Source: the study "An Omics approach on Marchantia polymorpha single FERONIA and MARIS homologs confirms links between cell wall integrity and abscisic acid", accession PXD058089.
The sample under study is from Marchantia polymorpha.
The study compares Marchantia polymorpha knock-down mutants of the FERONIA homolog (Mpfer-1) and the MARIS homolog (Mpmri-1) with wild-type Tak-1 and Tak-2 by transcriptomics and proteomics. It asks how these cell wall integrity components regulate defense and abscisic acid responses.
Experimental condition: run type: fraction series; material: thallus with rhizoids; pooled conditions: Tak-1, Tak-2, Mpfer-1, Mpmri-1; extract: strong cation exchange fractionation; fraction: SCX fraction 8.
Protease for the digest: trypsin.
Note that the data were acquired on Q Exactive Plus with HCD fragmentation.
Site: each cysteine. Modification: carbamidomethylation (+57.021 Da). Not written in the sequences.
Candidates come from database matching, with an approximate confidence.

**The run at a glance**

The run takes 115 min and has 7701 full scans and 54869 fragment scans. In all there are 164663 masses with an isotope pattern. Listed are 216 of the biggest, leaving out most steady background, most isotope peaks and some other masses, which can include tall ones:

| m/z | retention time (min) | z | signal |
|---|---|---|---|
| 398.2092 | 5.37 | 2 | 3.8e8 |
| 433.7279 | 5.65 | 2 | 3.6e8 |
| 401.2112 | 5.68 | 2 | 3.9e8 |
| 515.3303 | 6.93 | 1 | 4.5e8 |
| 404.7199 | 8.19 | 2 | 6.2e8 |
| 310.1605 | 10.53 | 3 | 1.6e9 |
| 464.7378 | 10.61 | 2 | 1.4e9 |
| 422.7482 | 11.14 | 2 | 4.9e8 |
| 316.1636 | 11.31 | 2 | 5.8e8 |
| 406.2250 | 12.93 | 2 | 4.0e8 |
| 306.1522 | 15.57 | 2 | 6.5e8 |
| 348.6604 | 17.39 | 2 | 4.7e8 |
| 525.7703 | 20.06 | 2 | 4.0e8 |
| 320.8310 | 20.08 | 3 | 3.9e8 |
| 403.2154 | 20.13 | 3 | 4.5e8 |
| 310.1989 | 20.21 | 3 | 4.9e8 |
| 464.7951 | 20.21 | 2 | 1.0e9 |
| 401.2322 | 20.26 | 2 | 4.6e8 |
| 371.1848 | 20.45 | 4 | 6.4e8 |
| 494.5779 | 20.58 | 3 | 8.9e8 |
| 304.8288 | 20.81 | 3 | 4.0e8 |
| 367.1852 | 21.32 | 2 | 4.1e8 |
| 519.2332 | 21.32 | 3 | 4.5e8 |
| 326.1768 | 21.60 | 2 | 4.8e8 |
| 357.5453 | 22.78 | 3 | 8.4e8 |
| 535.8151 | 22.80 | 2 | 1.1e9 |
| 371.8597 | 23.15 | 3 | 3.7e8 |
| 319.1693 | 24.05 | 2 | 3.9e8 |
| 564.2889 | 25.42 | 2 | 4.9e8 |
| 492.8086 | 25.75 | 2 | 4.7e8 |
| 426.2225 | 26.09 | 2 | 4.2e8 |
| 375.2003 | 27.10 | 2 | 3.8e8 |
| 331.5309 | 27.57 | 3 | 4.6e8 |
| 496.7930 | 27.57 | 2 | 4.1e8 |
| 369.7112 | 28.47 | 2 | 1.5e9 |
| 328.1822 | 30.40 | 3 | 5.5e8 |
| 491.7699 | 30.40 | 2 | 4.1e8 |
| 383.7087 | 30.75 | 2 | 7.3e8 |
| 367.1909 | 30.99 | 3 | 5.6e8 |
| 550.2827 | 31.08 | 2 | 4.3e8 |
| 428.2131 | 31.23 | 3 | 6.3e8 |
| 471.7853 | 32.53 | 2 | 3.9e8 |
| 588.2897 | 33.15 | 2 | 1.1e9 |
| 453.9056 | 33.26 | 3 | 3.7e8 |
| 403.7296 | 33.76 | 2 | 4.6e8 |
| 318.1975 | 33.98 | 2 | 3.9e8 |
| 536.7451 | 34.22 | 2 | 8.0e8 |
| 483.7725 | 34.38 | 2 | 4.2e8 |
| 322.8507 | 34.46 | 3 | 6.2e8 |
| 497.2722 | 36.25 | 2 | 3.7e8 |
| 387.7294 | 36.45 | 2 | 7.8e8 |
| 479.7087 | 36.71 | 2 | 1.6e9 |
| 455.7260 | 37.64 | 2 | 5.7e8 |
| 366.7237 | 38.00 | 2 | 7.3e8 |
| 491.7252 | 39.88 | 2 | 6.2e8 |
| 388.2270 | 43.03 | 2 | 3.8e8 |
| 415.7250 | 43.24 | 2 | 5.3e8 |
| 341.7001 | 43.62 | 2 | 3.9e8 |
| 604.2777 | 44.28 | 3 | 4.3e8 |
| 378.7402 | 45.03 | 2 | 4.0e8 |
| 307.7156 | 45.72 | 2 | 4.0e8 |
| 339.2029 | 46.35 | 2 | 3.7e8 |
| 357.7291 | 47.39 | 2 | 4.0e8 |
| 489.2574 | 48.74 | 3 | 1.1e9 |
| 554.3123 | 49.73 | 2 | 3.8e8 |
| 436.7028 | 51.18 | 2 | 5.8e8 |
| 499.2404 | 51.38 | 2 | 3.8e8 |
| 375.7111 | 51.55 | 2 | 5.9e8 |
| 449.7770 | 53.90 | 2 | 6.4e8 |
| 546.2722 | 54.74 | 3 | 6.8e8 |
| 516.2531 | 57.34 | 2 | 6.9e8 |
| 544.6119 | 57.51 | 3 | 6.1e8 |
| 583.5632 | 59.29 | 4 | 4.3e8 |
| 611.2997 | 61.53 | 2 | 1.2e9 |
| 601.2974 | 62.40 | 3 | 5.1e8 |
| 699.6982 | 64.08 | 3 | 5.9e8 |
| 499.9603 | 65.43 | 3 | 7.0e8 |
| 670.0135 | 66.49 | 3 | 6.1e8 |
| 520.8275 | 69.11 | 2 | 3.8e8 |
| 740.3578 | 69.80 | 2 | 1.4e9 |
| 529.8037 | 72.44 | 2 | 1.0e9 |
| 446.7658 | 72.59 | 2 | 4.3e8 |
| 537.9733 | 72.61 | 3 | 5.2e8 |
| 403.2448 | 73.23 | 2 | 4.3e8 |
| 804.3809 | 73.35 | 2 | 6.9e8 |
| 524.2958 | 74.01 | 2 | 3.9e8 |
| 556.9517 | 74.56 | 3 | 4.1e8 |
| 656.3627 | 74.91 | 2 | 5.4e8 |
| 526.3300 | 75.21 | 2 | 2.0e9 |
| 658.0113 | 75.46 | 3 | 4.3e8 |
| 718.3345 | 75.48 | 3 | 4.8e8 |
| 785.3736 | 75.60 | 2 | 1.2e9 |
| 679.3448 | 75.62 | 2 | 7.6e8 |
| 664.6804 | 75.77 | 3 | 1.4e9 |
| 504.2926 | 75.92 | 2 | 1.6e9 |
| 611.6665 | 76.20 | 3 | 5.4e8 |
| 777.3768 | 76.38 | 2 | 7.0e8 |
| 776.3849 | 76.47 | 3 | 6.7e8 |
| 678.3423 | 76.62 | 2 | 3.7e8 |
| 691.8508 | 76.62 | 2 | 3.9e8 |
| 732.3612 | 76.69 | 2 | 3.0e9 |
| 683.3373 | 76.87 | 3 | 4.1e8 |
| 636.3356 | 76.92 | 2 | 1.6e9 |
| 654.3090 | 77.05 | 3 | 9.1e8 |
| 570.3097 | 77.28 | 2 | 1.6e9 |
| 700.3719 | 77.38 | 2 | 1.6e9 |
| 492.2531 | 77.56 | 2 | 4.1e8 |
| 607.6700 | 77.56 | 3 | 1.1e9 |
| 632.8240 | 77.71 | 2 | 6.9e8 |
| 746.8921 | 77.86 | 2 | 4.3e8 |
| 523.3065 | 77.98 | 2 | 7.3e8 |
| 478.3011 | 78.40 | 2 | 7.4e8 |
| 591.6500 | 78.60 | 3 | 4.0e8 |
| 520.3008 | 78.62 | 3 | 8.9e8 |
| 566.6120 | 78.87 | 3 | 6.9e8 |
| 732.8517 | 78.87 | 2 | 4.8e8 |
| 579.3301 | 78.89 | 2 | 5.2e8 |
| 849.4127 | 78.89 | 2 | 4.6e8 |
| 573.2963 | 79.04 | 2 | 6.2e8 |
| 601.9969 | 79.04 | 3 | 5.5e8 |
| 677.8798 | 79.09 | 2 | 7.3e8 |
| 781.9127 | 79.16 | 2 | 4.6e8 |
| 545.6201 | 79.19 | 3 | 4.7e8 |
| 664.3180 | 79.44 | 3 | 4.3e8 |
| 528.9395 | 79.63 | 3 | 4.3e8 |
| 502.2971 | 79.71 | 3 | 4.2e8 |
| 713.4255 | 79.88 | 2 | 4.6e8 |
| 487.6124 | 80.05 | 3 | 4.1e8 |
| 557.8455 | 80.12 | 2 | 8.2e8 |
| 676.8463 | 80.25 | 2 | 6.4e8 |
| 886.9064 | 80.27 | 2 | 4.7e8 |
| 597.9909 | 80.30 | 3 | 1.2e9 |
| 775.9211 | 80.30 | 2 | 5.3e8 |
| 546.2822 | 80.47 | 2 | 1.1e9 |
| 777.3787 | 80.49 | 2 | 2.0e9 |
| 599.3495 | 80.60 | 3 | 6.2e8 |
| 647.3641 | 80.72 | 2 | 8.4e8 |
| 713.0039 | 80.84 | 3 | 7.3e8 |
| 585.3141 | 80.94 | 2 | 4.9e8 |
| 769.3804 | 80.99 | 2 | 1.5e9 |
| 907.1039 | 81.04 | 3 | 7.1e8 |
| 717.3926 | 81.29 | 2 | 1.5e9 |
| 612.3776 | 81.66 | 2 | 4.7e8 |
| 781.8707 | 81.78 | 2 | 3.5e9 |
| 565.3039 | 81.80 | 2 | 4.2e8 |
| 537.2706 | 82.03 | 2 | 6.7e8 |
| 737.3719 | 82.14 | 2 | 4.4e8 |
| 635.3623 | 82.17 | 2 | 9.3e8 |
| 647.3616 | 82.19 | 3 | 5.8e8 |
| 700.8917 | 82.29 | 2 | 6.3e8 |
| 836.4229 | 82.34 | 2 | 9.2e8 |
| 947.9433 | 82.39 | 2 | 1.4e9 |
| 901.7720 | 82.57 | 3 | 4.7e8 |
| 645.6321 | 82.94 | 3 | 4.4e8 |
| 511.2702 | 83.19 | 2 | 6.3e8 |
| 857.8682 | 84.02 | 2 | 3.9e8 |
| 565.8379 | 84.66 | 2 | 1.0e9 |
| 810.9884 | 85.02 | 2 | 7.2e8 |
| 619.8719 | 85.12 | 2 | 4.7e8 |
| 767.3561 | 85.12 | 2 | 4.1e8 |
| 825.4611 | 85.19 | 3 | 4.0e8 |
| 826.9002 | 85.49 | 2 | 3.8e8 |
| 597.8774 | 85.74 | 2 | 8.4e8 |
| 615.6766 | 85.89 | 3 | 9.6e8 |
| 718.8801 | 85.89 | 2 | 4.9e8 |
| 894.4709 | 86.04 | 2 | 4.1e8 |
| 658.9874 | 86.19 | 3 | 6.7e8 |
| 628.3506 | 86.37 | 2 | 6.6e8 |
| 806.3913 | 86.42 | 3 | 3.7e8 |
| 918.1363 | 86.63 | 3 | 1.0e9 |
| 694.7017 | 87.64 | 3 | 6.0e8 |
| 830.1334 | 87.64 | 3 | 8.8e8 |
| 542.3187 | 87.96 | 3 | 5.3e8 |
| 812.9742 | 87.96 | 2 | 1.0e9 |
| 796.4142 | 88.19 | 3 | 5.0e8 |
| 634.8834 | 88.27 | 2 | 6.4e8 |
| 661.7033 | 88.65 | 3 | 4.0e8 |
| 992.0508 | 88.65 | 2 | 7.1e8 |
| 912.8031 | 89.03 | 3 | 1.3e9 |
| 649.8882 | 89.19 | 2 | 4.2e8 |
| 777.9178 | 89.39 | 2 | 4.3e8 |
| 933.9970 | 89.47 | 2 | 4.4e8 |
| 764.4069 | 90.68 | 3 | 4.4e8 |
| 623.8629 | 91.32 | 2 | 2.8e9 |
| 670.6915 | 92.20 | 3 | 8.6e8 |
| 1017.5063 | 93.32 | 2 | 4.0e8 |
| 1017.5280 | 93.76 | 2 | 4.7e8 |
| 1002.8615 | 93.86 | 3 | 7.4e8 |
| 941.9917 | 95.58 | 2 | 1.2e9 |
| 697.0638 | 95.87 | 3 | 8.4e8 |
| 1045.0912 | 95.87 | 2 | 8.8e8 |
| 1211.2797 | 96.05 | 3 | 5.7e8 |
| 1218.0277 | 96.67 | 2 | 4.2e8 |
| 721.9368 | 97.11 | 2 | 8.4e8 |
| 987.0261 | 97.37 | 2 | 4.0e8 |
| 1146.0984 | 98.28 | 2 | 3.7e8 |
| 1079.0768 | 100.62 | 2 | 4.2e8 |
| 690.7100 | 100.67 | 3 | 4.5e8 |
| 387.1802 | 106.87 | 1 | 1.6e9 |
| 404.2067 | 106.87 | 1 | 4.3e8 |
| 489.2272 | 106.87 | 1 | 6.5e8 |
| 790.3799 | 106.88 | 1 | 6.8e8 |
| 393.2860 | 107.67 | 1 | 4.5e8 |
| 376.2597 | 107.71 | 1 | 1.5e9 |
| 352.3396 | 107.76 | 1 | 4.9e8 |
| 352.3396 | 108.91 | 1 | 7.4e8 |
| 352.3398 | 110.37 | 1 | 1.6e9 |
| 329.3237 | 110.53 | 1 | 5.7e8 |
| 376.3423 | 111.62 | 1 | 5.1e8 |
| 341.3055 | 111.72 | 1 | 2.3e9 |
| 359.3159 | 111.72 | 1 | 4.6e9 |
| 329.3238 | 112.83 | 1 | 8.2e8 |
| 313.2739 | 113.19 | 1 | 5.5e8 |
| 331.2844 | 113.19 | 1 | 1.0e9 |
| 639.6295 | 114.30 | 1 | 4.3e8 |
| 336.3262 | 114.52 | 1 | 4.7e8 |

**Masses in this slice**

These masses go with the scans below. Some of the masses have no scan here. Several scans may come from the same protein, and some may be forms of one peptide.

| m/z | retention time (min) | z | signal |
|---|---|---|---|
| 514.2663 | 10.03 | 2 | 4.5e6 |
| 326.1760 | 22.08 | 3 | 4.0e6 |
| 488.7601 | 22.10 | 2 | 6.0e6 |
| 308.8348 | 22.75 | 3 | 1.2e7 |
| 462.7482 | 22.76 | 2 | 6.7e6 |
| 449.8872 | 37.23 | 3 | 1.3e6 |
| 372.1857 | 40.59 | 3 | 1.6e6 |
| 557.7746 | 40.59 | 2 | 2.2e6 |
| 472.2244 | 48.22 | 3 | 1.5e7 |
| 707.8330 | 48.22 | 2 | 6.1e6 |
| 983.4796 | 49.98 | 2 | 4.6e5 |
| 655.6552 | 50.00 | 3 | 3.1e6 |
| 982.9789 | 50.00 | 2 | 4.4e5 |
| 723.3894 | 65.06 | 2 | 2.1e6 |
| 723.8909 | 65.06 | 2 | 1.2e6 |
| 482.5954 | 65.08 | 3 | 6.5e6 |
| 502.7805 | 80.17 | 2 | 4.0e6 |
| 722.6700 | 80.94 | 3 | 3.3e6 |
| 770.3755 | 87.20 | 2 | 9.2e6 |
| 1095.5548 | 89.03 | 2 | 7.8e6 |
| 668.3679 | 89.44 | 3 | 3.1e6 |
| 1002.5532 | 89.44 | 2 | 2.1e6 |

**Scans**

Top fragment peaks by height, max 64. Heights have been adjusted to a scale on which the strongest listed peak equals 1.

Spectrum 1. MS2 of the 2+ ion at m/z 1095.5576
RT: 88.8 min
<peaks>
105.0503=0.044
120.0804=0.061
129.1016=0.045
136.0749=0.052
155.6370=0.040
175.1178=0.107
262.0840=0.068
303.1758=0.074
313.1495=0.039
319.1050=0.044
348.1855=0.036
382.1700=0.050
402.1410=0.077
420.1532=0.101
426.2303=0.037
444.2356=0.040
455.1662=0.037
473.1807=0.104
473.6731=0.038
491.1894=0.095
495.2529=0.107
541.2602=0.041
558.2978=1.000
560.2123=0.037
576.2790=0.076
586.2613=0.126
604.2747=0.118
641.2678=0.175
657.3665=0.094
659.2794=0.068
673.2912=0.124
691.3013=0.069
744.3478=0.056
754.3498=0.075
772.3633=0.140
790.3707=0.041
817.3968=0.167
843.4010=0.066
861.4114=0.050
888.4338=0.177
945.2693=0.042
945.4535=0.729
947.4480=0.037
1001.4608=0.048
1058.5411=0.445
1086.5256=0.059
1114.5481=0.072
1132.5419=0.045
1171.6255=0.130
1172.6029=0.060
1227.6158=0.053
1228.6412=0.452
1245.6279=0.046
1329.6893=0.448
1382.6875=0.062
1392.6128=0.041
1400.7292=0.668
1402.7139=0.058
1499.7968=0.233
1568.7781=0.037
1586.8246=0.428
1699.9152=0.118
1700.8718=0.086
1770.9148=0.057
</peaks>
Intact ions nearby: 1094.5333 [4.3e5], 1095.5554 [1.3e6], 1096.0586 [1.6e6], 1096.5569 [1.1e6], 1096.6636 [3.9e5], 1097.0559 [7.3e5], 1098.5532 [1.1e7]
Candidates, best first: {"CTGTALSVATGLLGACVPGTGAR": 0.98}
Source protein: Protein transport protein SEC23 (Mp_7g12190, A0AAF6BYP1)
Labelled peaks: y1 (175.1178) | b2 (262.0840) | y3 (303.1758) | int. PGTG (313.1495) | b3 (319.1050) | b4-H2O (402.1410) | b4 (420.1532) | b5-H2O (473.1807) | b5 (491.1894) | y6 (558.2978) | a6 (576.2790) | b6-H2O (586.2613) | b6 (604.2747) | y7 (657.3665) | b7-H2O (673.2912) | b7 (691.3013) | b8-H2O (772.3633) | b8 (790.3707) | y8 (817.3968) | b9-H2O (843.4010) | b9 (861.4114) | y9 (888.4338) | y10 (945.4535) | b11-H2O (1001.4608) | y11 (1058.5411) | b12-H2O (1114.5481) | y12 (1171.6255) | y13 (1228.6412) | y14 (1329.6893) | y15 (1400.7292) | y16 (1499.7968) | y17 (1586.8246) | y18 (1699.9152)

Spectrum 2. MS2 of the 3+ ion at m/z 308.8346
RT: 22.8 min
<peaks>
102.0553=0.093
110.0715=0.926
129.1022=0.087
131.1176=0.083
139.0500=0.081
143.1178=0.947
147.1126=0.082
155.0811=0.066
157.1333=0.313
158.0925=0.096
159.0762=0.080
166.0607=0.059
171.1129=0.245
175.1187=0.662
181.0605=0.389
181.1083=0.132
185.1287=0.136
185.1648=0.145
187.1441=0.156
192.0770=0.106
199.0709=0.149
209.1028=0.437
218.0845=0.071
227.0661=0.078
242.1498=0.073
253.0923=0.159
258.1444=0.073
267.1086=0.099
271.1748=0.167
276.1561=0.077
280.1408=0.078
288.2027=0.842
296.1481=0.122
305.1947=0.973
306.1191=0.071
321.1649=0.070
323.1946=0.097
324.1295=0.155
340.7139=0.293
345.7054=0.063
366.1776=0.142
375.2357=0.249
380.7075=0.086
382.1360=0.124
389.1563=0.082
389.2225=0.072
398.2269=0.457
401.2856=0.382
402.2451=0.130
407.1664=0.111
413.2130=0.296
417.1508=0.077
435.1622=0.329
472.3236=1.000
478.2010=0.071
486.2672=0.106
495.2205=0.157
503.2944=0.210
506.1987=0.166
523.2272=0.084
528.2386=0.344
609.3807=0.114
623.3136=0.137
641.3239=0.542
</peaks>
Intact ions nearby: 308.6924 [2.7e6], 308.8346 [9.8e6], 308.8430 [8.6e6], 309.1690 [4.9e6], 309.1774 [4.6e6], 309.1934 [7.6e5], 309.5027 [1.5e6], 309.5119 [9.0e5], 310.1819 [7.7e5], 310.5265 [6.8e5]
Candidates, best first: {"EDAHAIIR": 0.99}
Source protein: Protein transport protein SEC23 (Mp_7g12190, A0AAF6BYP1)
Labelled peaks: a1 (102.0553) | imm. H (110.0715) | int. AI-CO (157.1333) | y1-NH3 (158.0925) | y1 (175.1187) | int. AH-CO (181.1083) | int. AI (185.1287) | int. AH (209.1028) | b4-H2O++ (218.0845) | b2-H2O (227.0661) | y2-NH3 (271.1748) | int. AHA (280.1408) | y2 (288.2027) | y5++ (305.1947) | int. DAH (324.1295) | y6++ (340.7139) | y7-H2O++ (389.2225) | y7++ (398.2269) | y3 (401.2856) | b4-H2O (435.1622) | y4 (472.3236) | b5-H2O (506.1987) | y5 (609.3807)

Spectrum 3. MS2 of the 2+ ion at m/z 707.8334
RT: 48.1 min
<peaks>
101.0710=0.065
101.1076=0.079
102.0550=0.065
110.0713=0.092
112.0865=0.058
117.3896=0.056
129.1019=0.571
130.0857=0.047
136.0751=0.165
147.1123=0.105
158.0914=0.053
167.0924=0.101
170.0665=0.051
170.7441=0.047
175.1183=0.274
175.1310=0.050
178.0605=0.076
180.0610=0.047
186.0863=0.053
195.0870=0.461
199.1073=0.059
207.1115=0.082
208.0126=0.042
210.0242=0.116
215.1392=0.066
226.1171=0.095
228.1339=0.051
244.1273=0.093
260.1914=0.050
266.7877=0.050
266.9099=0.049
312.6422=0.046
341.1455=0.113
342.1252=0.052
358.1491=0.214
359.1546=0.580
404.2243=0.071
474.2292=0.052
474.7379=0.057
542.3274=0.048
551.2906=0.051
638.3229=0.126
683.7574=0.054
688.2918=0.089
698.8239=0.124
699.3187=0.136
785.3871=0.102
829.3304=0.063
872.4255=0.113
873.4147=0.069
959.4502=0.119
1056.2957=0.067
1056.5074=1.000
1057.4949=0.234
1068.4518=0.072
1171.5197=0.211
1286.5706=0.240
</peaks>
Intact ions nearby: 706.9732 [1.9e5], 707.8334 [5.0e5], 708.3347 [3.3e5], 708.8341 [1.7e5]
Candidates, best first: {"KDDPSSFSFTQR": 0.99}
Source protein: Protein transport protein SEC23 (Mp_7g12190, A0AAF6BYP1)
Labelled peaks: imm. Q (101.0710) | a1 (101.1076) | imm. R-NH3 (112.0865) | y1-NH3 (158.0914) | y1 (175.1183) | b2-H2O (226.1171) | b2 (244.1273) | b3-H2O (341.1455) | b3-NH3 (342.1252) | b3 (359.1546) | y3 (404.2243) | y4 (551.2906) | y5 (638.3229) | precursor-H2O++ (698.8239) | precursor-NH3++ (699.3187) | y6 (785.3871) | y7 (872.4255) | y8 (959.4502) | y9 (1056.5074) | y10 (1171.5197) | y11 (1286.5706)

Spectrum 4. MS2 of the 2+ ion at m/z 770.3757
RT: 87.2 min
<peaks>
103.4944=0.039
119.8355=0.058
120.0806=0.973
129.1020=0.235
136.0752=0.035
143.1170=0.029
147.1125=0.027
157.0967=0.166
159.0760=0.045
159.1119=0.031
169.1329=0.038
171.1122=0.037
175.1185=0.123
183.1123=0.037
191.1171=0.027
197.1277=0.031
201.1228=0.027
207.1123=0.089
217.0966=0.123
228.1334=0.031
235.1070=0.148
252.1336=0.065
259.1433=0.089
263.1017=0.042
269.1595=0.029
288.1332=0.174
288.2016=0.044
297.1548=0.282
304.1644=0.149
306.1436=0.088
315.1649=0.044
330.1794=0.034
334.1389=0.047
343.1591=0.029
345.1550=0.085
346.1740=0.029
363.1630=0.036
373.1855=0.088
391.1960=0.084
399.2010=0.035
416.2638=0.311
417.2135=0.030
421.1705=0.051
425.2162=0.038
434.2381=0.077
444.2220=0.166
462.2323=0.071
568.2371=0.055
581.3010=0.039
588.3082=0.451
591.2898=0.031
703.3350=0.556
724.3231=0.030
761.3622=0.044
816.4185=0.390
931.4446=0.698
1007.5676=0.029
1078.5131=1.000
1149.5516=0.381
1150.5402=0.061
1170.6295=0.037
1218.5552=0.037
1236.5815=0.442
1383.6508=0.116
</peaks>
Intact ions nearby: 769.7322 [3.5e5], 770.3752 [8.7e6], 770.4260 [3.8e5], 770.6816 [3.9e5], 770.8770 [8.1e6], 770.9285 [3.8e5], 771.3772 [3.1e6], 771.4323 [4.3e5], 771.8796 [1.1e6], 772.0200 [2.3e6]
Candidates, best first: {"GVFSAFDIDGDGALR": 0.99}
Source protein: Mitochondrial Rho GTPase (AXG93_4530s1130, A0A176VVL6)
Labelled peaks: imm. F (120.0806) | a2 (129.1020) | b2 (157.0967) | int. SA (159.0760) | y1 (175.1185) | int. FS-CO (207.1123) | int. FS-H2O (217.0966) | int. FS (235.1070) | int. FD (263.1017) | int. FSA-H2O (288.1332) | y2 (288.2016) | b3 (304.1644) | int. FSA (306.1436) | int. AFD (334.1389) | b4-H2O (373.1855) | b4 (391.1960) | y4 (416.2638) | int. SAFD (421.1705) | a5 (434.2381) | b5-H2O (444.2220) | b5 (462.2323) | y6 (588.3082) | b6-H2O (591.2898) | y7 (703.3350) | b7 (724.3231) | precursor-H2O++ (761.3622) | y8 (816.4185) | y9 (931.4446) | y10 (1078.5131) | y11 (1149.5516) | y12 (1236.5815) | y13 (1383.6508)

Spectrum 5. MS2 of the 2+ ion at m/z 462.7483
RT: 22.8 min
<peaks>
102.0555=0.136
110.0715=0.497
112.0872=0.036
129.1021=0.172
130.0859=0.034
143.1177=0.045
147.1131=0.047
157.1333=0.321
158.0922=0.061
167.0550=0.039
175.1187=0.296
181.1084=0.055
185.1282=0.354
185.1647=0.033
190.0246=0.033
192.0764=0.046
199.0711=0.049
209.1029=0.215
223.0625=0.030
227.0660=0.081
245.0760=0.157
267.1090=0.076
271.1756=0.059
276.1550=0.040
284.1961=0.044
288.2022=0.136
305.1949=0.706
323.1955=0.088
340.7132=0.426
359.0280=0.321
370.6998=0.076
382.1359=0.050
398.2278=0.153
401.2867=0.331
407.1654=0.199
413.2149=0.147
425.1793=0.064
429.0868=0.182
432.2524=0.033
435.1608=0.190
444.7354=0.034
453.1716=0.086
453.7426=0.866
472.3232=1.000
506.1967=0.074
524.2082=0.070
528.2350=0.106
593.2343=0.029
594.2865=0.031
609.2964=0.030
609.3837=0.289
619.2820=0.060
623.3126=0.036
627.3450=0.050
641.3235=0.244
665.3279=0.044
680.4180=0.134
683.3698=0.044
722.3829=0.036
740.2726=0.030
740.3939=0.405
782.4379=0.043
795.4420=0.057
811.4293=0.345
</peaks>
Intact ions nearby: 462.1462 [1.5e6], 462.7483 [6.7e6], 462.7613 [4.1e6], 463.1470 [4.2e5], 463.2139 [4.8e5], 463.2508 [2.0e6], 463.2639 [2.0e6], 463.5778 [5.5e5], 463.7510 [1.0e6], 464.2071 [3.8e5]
The same neutral mass as scan 2, at another charge and at about the same time. Recurring here: that scan's y1, y2, y3, y4, y5, y5++, y6++ and y7++.
Candidates, best first: {"EDAHAIIR": 0.99}
Source protein: Protein transport protein SEC23 (Mp_7g12190, A0AAF6BYP1)
Labelled peaks: a1 (102.0555) | imm. H (110.0715) | imm. R-NH3 (112.0872) | y1-NH3 (158.0922) | y1 (175.1187) | int. AH-CO (181.1084) | int. AH (209.1029) | b2-H2O (227.0660) | b2 (245.0760) | y2-NH3 (271.1756) | y2 (288.2022) | y5++ (305.1949) | y6++ (340.7132) | y7++ (398.2278) | y3 (401.2867) | a4 (425.1793) | b4-H2O (435.1608) | b4 (453.1716) | precursor-H2O++ (453.7426) | y4 (472.3232) | b5-H2O (506.1967) | b5 (524.2082) | y5 (609.3837) | b6-H2O (619.2820) | y6 (680.4180) | y7 (795.4420)
Probably co-isolated: IAVIDHEK (2+, m/z 462.76): y1 (147.1131) | b2 (185.1282) | y2 (276.1550) | b3 (284.1961) | y3 (413.2149) | y5 (641.3235) | y6 (740.3939) | y7 (811.4293)

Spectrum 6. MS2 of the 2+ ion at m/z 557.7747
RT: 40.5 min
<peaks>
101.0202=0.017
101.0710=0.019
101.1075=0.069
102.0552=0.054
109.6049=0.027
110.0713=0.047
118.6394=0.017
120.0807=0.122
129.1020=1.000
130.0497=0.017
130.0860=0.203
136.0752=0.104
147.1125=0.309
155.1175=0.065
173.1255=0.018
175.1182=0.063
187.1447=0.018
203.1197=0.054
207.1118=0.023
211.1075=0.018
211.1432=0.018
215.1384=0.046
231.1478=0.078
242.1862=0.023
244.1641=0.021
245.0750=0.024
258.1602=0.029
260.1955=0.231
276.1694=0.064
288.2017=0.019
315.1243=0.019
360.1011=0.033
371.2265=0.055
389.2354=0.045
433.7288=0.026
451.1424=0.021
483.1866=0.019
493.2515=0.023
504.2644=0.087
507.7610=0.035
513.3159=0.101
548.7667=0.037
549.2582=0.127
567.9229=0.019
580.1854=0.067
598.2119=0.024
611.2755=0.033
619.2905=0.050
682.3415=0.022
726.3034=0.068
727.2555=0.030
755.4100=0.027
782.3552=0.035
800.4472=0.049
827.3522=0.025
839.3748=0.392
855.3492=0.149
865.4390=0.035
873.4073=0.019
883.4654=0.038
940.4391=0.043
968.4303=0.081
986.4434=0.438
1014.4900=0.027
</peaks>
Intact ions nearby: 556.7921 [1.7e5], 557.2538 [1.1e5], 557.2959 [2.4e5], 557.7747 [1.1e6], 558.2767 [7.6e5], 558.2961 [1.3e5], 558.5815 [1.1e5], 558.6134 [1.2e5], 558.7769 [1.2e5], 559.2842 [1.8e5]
Candidates, best first: {"KFGYDDEIK": 0.99}
Source protein: Mitochondrial Rho GTPase (AXG93_4530s1130, A0A176VVL6)
Labelled peaks: a1 (101.1075) | imm. E (102.0552) | imm. F (120.0807) | y1-H2O (129.1020) | y1-NH3 (130.0860) | imm. Y (136.0752) | y1 (147.1125) | y2-H2O (242.1862) | int. DE (245.0750) | b2-H2O (258.1602) | y2 (260.1955) | b2 (276.1694) | int. DDE (360.1011) | y3-H2O (371.2265) | y3 (389.2354) | int. GYDD (451.1424) | int. FGYD (483.1866) | y4 (504.2644) | precursor-H2O++ (548.7667) | precursor-NH3++ (549.2582) | b5 (611.2755) | y5 (619.2905) | b6 (726.3034) | y6 (782.3552) | a7 (827.3522) | y7 (839.3748) | b7 (855.3492) | a8 (940.4391) | b8 (968.4303) | y8 (986.4434)

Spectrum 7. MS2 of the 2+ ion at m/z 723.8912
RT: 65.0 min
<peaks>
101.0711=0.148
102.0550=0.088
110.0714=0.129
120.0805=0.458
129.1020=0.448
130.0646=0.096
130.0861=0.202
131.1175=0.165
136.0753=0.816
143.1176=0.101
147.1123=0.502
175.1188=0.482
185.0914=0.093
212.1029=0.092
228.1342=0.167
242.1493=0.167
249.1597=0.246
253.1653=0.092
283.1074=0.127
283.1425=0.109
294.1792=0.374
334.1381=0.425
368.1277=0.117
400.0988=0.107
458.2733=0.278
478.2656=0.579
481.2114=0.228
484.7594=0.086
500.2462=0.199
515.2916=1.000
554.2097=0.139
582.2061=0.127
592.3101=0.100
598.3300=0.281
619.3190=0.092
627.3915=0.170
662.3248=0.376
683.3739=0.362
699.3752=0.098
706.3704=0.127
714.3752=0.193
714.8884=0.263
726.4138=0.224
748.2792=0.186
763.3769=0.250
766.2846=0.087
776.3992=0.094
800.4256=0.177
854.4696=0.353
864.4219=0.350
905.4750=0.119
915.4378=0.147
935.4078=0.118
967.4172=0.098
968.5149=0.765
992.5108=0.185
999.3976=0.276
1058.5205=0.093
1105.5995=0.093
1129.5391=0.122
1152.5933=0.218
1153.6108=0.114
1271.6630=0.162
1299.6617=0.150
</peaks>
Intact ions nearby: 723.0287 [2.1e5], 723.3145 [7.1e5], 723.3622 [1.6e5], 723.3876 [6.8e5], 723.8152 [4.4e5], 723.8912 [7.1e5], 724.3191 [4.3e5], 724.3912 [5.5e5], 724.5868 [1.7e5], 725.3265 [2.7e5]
Candidates, best first: {"LRDDLLQNPSFK picked at isotope +1": 0.99}
Source protein: Mitochondrial Rho GTPase (AXG93_4530s1130, A0A176VVL6)
Labelled peaks: imm. Q (101.0711) | imm. F (120.0805) | y1-H2O (129.1020) | y1-NH3 (130.0861) | y1 (147.1123) | b2-NH3 (253.1653) | y2 (294.1792) | y4 (478.2656) | b8++ (484.7594) | b4 (500.2462) | y5 (592.3101) | precursor-H2O++ (714.3752) | b6 (726.4138) | b7 (854.4696) | b8 (968.5149) | b10 (1152.5933) | a11 (1271.6630) | b11 (1299.6617)

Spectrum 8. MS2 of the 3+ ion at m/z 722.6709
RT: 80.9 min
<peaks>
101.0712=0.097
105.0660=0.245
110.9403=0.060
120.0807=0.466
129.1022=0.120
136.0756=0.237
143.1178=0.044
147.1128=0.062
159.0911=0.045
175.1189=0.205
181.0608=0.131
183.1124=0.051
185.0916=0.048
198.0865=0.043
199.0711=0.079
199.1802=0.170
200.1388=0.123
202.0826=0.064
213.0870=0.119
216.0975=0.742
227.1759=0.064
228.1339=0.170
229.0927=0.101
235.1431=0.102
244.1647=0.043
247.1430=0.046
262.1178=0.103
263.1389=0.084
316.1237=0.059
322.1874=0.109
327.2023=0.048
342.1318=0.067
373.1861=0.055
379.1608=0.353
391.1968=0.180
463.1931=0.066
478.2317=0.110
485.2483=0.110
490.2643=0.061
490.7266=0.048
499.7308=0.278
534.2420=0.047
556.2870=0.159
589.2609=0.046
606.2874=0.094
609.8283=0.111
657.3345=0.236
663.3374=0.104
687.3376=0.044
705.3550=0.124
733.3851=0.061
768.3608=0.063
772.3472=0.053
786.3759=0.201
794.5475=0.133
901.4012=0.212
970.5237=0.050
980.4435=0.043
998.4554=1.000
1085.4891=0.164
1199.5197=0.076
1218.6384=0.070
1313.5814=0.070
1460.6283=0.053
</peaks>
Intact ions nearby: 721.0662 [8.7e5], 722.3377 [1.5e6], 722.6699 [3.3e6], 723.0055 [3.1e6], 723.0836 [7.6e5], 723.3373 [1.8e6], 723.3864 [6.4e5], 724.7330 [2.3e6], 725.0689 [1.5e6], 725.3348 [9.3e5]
Candidates, best first: {"SQYVQVFNNSPDETAYFR picked at isotope +1": 0.99}
Source protein: Protein transport protein SEC23 (Mp_7g12190, A0AAF6BYP1)
Labelled peaks: imm. Q (101.0712) | imm. F (120.0807) | imm. Y (136.0756) | y1 (175.1189) | int. SP (185.0916) | b2-H2O (198.0865) | b2-NH3 (199.0711) | int. VQ-CO (200.1388) | int. NS (202.0826) | int. PD (213.0870) | b2 (216.0975) | int. VQ (228.1339) | int. NN (229.0927) | int. YV-CO (235.1431) | int. VF (247.1430) | int. FN (262.1178) | int. YV (263.1389) | int. NNS (316.1237) | y2 (322.1874) | int. VQV (327.2023) | int. PDE (342.1318) | b3 (379.1608) | int. QYV (391.1968) | int. FNNS (463.1931) | b4 (478.2317) | y3 (485.2483) | int. YVQV (490.2643) | y8-H2O++ (490.7266) | y8++ (499.7308) | y9-H2O++ (534.2420) | y4 (556.2870) | b5-NH3 (589.2609) | b5 (606.2874) | y5 (657.3345) | b6 (705.3550) | y6-H2O (768.3608) | y6 (786.3759) | y7 (901.4012) | y8-H2O (980.4435) | y8 (998.4554) | y9 (1085.4891) | y11 (1313.5814)

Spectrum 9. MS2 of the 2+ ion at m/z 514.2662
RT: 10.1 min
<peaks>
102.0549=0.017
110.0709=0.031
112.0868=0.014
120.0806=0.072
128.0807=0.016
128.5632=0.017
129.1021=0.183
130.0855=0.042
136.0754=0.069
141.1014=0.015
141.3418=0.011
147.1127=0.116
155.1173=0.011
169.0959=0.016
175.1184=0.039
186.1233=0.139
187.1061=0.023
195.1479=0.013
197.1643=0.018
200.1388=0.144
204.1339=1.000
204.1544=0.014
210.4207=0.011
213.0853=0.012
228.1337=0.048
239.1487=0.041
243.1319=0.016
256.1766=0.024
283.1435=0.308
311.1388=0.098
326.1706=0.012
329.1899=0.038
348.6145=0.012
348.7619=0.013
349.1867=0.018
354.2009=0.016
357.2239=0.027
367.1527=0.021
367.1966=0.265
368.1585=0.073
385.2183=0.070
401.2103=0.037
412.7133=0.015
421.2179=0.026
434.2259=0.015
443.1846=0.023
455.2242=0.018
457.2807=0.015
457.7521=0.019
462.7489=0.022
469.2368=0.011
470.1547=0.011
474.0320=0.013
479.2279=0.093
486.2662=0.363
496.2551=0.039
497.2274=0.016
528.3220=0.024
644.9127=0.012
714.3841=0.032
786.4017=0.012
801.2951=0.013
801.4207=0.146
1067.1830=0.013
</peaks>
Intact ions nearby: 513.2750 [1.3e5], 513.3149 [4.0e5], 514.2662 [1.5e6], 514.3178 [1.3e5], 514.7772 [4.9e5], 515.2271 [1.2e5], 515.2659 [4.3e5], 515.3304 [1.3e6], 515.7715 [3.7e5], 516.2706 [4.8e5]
Candidates, best first: unknown

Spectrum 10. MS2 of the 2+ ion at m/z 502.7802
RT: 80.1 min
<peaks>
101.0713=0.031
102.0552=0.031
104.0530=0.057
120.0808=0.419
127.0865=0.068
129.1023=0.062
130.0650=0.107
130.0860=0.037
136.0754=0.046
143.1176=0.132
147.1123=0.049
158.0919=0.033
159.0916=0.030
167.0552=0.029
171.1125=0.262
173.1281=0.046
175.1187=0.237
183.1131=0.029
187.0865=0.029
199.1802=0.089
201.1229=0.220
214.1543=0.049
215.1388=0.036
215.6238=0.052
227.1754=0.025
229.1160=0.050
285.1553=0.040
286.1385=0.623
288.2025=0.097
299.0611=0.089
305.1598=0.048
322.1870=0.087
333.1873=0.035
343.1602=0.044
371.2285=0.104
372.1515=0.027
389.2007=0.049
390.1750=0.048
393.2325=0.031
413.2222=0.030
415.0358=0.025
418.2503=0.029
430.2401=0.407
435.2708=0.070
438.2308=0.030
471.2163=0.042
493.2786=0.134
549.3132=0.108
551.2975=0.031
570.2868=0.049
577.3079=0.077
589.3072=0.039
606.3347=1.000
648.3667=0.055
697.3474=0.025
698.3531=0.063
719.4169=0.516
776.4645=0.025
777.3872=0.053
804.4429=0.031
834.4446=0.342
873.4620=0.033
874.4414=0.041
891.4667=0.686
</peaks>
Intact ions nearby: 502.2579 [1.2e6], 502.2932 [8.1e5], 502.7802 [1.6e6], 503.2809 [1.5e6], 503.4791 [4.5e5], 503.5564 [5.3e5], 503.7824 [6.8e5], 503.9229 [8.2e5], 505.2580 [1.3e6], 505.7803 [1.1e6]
Candidates, best first: {"LGDIGNLFR": 0.99}
Source protein: Mitochondrial Rho GTPase (AXG93_4530s1130, A0A176VVL6)
Labelled peaks: imm. F (120.0808) | a2 (143.1176) | y1-NH3 (158.0919) | b2 (171.1125) | y1 (175.1187) | int. DI-CO (201.1229) | int. DI (229.1160) | int. IGN (285.1553) | b3 (286.1385) | y2-NH3 (305.1598) | y2 (322.1870) | int. GDIG (343.1602) | y3 (435.2708) | b5-H2O (438.2308) | y4 (549.3132) | b6 (570.2868) | y5-NH3 (589.3072) | y5 (606.3347) | y6 (719.4169) | y7 (834.4446) | y8-H2O (873.4620) | y8-NH3 (874.4414) | y8 (891.4667)

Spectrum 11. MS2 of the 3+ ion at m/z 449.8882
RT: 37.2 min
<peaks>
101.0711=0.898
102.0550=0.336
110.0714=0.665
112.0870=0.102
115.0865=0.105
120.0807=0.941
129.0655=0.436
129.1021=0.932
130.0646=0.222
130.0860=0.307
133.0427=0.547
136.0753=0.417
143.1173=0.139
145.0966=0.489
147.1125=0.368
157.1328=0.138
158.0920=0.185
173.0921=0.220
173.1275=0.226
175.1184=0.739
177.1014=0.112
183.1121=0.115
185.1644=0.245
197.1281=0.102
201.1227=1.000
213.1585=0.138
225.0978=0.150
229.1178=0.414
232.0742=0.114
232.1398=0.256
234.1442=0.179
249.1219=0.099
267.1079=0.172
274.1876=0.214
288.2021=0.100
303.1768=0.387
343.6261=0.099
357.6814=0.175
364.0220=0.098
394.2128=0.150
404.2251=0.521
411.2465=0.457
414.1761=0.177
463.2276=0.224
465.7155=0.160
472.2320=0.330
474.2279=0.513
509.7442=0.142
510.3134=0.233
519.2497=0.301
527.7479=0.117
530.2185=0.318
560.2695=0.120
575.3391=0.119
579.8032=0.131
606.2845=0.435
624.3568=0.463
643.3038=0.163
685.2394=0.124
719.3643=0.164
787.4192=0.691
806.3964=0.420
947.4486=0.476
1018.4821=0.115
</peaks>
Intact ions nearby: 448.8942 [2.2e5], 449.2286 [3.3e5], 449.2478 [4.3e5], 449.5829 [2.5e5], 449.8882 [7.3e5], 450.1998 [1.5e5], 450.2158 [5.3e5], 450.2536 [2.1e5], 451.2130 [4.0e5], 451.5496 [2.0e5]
Candidates, best first: {"VETACYNVHVR": 0.99}
Source protein: Translin-associated protein X (AXG93_2550s1290, A0A176VNB3)
Labelled peaks: imm. E (102.0550) | imm. H (110.0714) | imm. R-NH3 (112.0870) | imm. C(cam) (133.0427) | imm. Y (136.0753) | y1-NH3 (158.0920) | y1 (175.1184) | a2 (201.1227) | b2 (229.1178) | y2 (274.1876) | y6++ (394.2128) | y3 (411.2465) | y7-NH3++ (465.7155) | y7++ (474.2279) | y8++ (509.7442) | y4 (510.3134) | y9++ (560.2695) | y5 (624.3568) | y6 (787.4192) | y7 (947.4486) | y8 (1018.4821)

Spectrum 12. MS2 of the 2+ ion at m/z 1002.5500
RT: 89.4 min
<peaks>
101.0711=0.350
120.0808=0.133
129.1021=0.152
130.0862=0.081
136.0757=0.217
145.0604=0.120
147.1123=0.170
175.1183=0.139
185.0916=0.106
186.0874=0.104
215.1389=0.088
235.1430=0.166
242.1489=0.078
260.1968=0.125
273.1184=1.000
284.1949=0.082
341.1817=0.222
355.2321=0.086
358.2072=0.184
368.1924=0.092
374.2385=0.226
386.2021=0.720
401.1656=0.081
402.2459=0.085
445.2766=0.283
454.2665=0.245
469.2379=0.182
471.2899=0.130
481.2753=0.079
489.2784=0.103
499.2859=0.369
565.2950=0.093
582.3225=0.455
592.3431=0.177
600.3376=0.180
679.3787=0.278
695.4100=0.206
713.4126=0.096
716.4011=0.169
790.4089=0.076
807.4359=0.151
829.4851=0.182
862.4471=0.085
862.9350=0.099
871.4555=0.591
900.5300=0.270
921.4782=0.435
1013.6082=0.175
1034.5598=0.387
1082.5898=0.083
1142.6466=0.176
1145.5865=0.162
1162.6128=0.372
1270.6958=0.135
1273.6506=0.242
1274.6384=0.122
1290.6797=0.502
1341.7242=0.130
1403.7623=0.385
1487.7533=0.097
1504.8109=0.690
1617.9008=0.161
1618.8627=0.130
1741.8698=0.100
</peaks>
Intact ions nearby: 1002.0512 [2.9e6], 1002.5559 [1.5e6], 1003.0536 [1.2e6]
Candidates, best first: {"SGQLLTLQQLNQSFANIK picked at isotope +1": 0.99}
Source protein: Translin-associated protein X (AXG93_2550s1290, A0A176VNB3)
Labelled peaks: imm. Q (101.0711) | imm. F (120.0808) | y1-H2O (129.1021) | y1-NH3 (130.0862) | b2 (145.0604) | y1 (147.1123) | int. GQ (186.0874) | int. LT (215.1389) | int. QL (242.1489) | y2 (260.1968) | b3 (273.1184) | int. QLL (355.2321) | a4 (358.2072) | b4-H2O (368.1924) | y3 (374.2385) | b4 (386.2021) | y4 (445.2766) | a5 (471.2899) | b5-H2O (481.2753) | b5 (499.2859) | b6-H2O (582.3225) | y5 (592.3431) | b6 (600.3376) | y6 (679.3787) | b7-H2O (695.4100) | b7 (713.4126) | y7-NH3 (790.4089) | y7 (807.4359) | y8 (921.4782) | y9 (1034.5598) | y10-NH3 (1145.5865) | y10 (1162.6128) | y11-NH3 (1273.6506) | y11 (1290.6797) | y12 (1403.7623) | y13 (1504.8109) | y14 (1617.9008)

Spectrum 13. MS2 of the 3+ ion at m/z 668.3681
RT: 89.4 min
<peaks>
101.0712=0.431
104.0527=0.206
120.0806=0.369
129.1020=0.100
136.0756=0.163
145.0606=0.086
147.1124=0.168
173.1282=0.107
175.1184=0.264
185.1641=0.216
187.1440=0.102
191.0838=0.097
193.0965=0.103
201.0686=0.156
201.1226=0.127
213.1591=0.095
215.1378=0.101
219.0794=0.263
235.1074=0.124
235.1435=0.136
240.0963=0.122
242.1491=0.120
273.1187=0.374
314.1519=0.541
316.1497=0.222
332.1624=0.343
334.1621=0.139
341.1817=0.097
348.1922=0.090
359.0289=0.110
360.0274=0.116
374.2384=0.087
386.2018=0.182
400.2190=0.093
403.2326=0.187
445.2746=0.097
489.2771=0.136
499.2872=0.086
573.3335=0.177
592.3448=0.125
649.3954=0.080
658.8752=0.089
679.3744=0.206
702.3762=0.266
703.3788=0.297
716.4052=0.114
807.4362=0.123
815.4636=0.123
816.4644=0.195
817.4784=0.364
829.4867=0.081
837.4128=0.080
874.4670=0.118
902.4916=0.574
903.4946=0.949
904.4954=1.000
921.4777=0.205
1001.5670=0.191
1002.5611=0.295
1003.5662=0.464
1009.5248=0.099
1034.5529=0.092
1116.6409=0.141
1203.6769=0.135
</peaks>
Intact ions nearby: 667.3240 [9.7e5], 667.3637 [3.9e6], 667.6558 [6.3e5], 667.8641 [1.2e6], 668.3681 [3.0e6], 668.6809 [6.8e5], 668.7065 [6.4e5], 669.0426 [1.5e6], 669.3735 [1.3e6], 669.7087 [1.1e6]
Candidates, best first: {"SGQLLTLQQLNQSFANIK": 0.99}
Source protein: Translin-associated protein X (AXG93_2550s1290, A0A176VNB3)
Labelled peaks: imm. Q (101.0712) | imm. F (120.0806) | y1-H2O (129.1020) | b2 (145.0606) | y1 (147.1124) | b3 (273.1187) | y3 (374.2384) | b4 (386.2018) | y4 (445.2746) | b5 (499.2872) | y5 (592.3448) | y6 (679.3744) | y12++ (702.3762) | y7 (807.4362) | y8 (921.4777) | y9 (1034.5529)

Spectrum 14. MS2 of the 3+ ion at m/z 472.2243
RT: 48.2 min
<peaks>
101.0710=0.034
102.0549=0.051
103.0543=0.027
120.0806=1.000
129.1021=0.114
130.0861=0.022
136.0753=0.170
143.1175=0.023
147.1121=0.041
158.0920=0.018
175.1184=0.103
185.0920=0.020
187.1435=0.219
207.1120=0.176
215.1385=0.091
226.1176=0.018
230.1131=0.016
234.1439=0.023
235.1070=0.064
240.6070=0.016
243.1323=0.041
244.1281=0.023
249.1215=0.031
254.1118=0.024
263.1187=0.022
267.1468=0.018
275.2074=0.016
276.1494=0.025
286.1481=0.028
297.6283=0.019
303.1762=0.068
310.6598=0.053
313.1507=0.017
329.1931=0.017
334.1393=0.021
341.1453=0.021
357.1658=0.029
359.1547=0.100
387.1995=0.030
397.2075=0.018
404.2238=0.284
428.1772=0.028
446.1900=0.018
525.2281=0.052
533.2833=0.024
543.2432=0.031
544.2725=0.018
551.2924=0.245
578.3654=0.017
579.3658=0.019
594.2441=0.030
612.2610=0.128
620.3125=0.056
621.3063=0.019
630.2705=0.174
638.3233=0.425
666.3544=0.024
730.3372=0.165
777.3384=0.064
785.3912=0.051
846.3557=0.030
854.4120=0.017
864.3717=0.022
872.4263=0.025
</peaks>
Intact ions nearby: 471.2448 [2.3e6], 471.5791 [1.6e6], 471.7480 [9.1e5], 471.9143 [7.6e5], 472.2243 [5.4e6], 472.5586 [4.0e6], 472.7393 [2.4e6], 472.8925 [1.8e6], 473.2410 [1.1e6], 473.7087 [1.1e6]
Same neutral mass as scan 3, at another charge and at about the same time. Recurring here: scan 3's b2, b3, y1, y3, y4, y5, y6 and y7.
Candidates, best first: {"KDDPSSFSFTQR": 0.99}
Source protein: Protein transport protein SEC23 (Mp_7g12190, A0AAF6BYP1)
Labelled peaks: imm. Q (101.0710) | imm. F (120.0806) | y1-NH3 (158.0920) | y1 (175.1184) | int. PS (185.0920) | int. SF-CO (207.1120) | b2-H2O (226.1176) | int. TQ (230.1131) | int. SF (235.1070) | b2 (244.1281) | int. FT (249.1215) | b5-H2O++ (263.1187) | y4-H2O++ (267.1468) | y4++ (276.1494) | y2-NH3 (286.1481) | y2 (303.1762) | y5-H2O++ (310.6598) | b3-H2O (341.1453) | b3 (359.1547) | y3-NH3 (387.1995) | y3 (404.2238) | b5-H2O (525.2281) | y4-H2O (533.2833) | b5 (543.2432) | y4 (551.2924) | b6-H2O (612.2610) | y5-H2O (620.3125) | b6 (630.2705) | y5 (638.3233) | b7 (777.3384) | y6 (785.3912) | b8-H2O (846.3557) | y7-H2O (854.4120) | b8 (864.3717) | y7 (872.4263)

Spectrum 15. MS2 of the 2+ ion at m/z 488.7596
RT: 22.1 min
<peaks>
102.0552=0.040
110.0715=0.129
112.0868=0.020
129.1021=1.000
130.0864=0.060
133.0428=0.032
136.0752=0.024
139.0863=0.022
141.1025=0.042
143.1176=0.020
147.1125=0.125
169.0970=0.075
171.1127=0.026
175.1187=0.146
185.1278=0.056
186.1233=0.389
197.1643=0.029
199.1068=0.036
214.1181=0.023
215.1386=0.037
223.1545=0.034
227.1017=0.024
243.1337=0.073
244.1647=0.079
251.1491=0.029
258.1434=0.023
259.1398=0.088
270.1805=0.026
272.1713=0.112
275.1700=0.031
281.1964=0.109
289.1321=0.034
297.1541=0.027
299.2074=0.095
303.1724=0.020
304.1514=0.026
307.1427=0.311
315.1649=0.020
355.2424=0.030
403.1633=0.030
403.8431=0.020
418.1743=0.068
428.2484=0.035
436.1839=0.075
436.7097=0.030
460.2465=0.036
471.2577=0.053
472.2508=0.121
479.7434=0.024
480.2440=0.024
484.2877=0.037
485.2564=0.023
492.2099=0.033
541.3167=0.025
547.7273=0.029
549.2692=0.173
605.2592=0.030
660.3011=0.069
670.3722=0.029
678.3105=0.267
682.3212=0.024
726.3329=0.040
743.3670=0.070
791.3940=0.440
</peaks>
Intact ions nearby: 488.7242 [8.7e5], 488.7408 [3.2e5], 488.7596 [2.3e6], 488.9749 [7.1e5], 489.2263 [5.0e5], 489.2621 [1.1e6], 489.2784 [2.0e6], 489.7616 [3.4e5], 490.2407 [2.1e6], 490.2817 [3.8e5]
Candidates, best first: {"GKLELECK": 0.99}
Source protein: Mitochondrial Rho GTPase (AXG93_4530s1130, A0A176VVL6)
Labelled peaks: imm. E (102.0552) | y1-H2O (129.1021) | y1-NH3 (130.0864) | imm. C(cam) (133.0428) | y1 (147.1125) | b2-NH3 (169.0970) | b2 (186.1233) | int. LE-CO (215.1386) | int. LE (243.1337) | b3-H2O (281.1964) | y2-H2O (289.1321) | b3 (299.2074) | y2 (307.1427) | int. LEC (403.1633) | y3-H2O (418.1743) | b4 (428.2484) | y3 (436.1839) | y7++ (460.2465) | precursor-NH3++ (480.2440) | int. LELE (485.2564) | y4 (549.2692) | y5-H2O (660.3011) | b6 (670.3722) | y5 (678.3105) | y6 (791.3940)

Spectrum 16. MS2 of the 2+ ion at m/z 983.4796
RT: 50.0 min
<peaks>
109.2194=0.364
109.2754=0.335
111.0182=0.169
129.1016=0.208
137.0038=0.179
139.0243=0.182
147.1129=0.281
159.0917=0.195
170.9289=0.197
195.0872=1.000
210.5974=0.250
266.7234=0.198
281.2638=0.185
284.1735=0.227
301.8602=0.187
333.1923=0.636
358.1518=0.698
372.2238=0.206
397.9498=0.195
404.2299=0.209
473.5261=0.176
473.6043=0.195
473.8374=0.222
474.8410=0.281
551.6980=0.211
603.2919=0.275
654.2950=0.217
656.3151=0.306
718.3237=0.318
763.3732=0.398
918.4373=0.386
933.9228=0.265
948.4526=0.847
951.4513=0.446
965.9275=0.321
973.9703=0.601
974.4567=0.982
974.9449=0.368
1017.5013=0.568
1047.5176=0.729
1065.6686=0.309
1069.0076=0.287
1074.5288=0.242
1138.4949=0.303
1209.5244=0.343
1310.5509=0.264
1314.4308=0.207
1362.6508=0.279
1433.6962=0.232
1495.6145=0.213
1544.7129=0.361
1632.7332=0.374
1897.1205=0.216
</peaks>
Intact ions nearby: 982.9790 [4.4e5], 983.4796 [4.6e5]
Candidates, best first: {"KGVSCADTVVGQGNTSAWK picked at isotope +1": 0.99}
Source protein: Protein transport protein SEC23 (Mp_7g12190, A0AAF6BYP1)
Labelled peaks: y1-H2O (129.1016) | y1 (147.1129) | imm. W (159.0917) | y2 (333.1923) | b4 (372.2238) | y3 (404.2299) | b6 (603.2919) | b7 (718.3237) | y7 (763.3732) | b9 (918.4373) | y9 (948.4526) | precursor-H2O++ (973.9703) | precursor-NH3++ (974.4567) | b10 (1017.5013) | y10 (1047.5176) | b11 (1074.5288) | y13 (1362.6508) | y14 (1433.6962) | b16-NH3 (1544.7129)

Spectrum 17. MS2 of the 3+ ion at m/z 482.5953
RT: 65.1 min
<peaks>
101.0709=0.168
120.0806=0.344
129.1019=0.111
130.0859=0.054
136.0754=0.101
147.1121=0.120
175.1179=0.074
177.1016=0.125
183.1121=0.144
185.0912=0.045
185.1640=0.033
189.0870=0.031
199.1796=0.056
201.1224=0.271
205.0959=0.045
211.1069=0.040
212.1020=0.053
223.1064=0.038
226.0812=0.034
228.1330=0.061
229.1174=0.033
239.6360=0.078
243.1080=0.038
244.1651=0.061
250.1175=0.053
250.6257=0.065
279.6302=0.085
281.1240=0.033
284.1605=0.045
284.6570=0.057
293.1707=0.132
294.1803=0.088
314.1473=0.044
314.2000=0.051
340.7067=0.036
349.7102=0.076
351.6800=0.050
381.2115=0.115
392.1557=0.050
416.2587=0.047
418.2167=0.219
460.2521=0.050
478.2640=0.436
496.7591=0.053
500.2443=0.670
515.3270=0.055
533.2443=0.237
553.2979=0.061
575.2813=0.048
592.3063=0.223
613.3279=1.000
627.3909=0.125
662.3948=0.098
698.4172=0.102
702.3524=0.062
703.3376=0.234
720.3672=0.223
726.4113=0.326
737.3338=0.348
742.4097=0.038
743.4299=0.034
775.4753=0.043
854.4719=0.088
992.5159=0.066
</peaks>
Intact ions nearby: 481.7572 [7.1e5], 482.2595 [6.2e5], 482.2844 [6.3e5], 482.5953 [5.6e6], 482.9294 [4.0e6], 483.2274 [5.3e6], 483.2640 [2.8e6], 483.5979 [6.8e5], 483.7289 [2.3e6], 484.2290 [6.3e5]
Candidates, best first: {"LRDDLLQNPSFK": 0.99}
Source protein: Mitochondrial Rho GTPase (AXG93_4530s1130, A0A176VVL6)
Labelled peaks: imm. Q (101.0709) | imm. F (120.0806) | y1-H2O (129.1019) | y1-NH3 (130.0859) | y1 (147.1121) | int. PS (185.0912) | int. DL-CO (201.1224) | int. NP (212.1020) | int. DL (229.1174) | y4++ (239.6360) | int. QN (243.1080) | b4++ (250.6257) | y2 (294.1803) | y6-H2O++ (351.6800) | y3 (381.2115) | y4-H2O (460.2521) | y4 (478.2640) | b4 (500.2443) | y5-NH3 (575.2813) | y5 (592.3063) | b5 (613.3279) | a6 (698.4172) | y6-H2O (702.3524) | y6-NH3 (703.3376) | y6 (720.3672) | b6 (726.4113) | b7 (854.4719)

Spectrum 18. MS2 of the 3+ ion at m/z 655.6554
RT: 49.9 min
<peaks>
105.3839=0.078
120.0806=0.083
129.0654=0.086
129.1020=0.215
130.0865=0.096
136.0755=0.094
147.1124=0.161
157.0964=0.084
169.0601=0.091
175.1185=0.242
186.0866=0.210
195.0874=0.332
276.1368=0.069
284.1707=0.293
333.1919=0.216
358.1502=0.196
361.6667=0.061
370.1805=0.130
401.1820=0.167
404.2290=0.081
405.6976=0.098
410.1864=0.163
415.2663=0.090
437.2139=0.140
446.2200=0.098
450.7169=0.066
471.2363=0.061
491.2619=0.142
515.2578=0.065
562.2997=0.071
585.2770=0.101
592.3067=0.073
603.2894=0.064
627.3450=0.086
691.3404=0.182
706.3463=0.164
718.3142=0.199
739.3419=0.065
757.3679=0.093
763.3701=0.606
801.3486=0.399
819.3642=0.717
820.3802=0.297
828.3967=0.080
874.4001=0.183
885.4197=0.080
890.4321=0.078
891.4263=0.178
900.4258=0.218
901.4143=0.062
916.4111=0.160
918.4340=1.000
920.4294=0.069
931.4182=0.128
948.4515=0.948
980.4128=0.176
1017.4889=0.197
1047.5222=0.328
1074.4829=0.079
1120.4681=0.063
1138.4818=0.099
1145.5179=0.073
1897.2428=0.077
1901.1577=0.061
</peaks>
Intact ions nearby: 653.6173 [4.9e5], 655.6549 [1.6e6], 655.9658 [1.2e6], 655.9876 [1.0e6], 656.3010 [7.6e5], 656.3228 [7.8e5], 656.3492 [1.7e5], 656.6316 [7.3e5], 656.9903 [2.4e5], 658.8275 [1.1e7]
Candidates, best first: {"KGVSCADTVVGQGNTSAWK": 0.99}
Source protein: Protein transport protein SEC23 (Mp_7g12190, A0AAF6BYP1)
Labelled peaks: y1-H2O (129.1020) | y1-NH3 (130.0865) | y1 (147.1124) | int. GV (157.0964) | int. GQ (186.0866) | y2 (333.1919) | b8-H2O++ (401.1820) | y3 (404.2290) | b8++ (410.1864) | y8-H2O++ (437.2139) | y8++ (446.2200) | b9-H2O++ (450.7169) | y4 (491.2619) | y10-H2O++ (515.2578) | b6-H2O (585.2770) | y5 (592.3067) | b6 (603.2894) | y6 (706.3463) | b7 (718.3142) | y7 (763.3701) | b8-H2O (801.3486) | b8 (819.3642) | y8-NH3 (874.4001) | a9 (890.4321) | y8 (891.4263) | b9-H2O (900.4258) | b9-NH3 (901.4143) | b9 (918.4340) | y9-NH3 (931.4182) | y9 (948.4515) | b10 (1017.4889) | y10 (1047.5222)

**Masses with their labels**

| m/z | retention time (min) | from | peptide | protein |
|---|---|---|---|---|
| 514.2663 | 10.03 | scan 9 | not assigned | - |
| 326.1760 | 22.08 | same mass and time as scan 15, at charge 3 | GKLELECK | Mitochondrial Rho GTPase (A0A176VVL6) |
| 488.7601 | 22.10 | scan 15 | GKLELECK | Mitochondrial Rho GTPase (A0A176VVL6) |
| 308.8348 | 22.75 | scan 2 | EDAHAIIR | Protein transport protein SEC23 (A0AAF6BYP1) |
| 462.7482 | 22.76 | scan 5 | EDAHAIIR | Protein transport protein SEC23 (A0AAF6BYP1) |
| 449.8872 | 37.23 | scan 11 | VETACYNVHVR | Translin-associated protein X (A0A176VNB3) |
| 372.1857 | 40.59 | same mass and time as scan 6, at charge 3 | KFGYDDEIK | Mitochondrial Rho GTPase (A0A176VVL6) |
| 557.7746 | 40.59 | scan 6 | KFGYDDEIK | Mitochondrial Rho GTPase (A0A176VVL6) |
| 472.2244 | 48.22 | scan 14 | KDDPSSFSFTQR | Protein transport protein SEC23 (A0AAF6BYP1) |
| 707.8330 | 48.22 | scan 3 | KDDPSSFSFTQR | Protein transport protein SEC23 (A0AAF6BYP1) |
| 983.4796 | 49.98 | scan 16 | KGVSCADTVVGQGNTSAWK picked at isotope +1 | Protein transport protein SEC23 (A0AAF6BYP1) |
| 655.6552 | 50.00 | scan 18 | KGVSCADTVVGQGNTSAWK | Protein transport protein SEC23 (A0AAF6BYP1) |
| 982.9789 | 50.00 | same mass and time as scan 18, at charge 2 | KGVSCADTVVGQGNTSAWK | Protein transport protein SEC23 (A0AAF6BYP1) |
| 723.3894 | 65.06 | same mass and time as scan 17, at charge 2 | LRDDLLQNPSFK | Mitochondrial Rho GTPase (A0A176VVL6) |
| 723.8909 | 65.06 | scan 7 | LRDDLLQNPSFK picked at isotope +1 | Mitochondrial Rho GTPase (A0A176VVL6) |
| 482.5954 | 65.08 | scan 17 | LRDDLLQNPSFK | Mitochondrial Rho GTPase (A0A176VVL6) |
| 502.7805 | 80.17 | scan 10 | LGDIGNLFR | Mitochondrial Rho GTPase (A0A176VVL6) |
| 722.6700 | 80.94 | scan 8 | SQYVQVFNNSPDETAYFR picked at isotope +1 | Protein transport protein SEC23 (A0AAF6BYP1) |
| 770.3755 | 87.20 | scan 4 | GVFSAFDIDGDGALR | Mitochondrial Rho GTPase (A0A176VVL6) |
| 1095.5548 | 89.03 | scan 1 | CTGTALSVATGLLGACVPGTGAR | Protein transport protein SEC23 (A0AAF6BYP1) |
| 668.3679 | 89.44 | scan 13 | SGQLLTLQQLNQSFANIK | Translin-associated protein X (A0A176VNB3) |
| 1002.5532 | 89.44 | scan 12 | SGQLLTLQQLNQSFANIK picked at isotope +1 | Translin-associated protein X (A0A176VNB3) |

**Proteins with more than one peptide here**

- Scans 1, 2, 3, 5, 8, 14, 16 and 18: 5 peptides of Protein transport protein SEC23 (Mp_7g12190, A0AAF6BYP1). These scans cover residues 266-288, 431-449, 567-578, 592-609 and 695-702 of its 767 residues.
- Scans 4, 6, 7, 10, 15 and 17: 5 peptides of Mitochondrial Rho GTPase (AXG93_4530s1130, A0A176VVL6). These scans cover residues 68-75, 275-295, 314-328 and 568-576 of its 637 residues.
- Scans 11, 12 and 13: 2 peptides of Translin-associated protein X (AXG93_2550s1290, A0A176VNB3). These scans cover residues 128-145 and 227-237 of its 257 residues.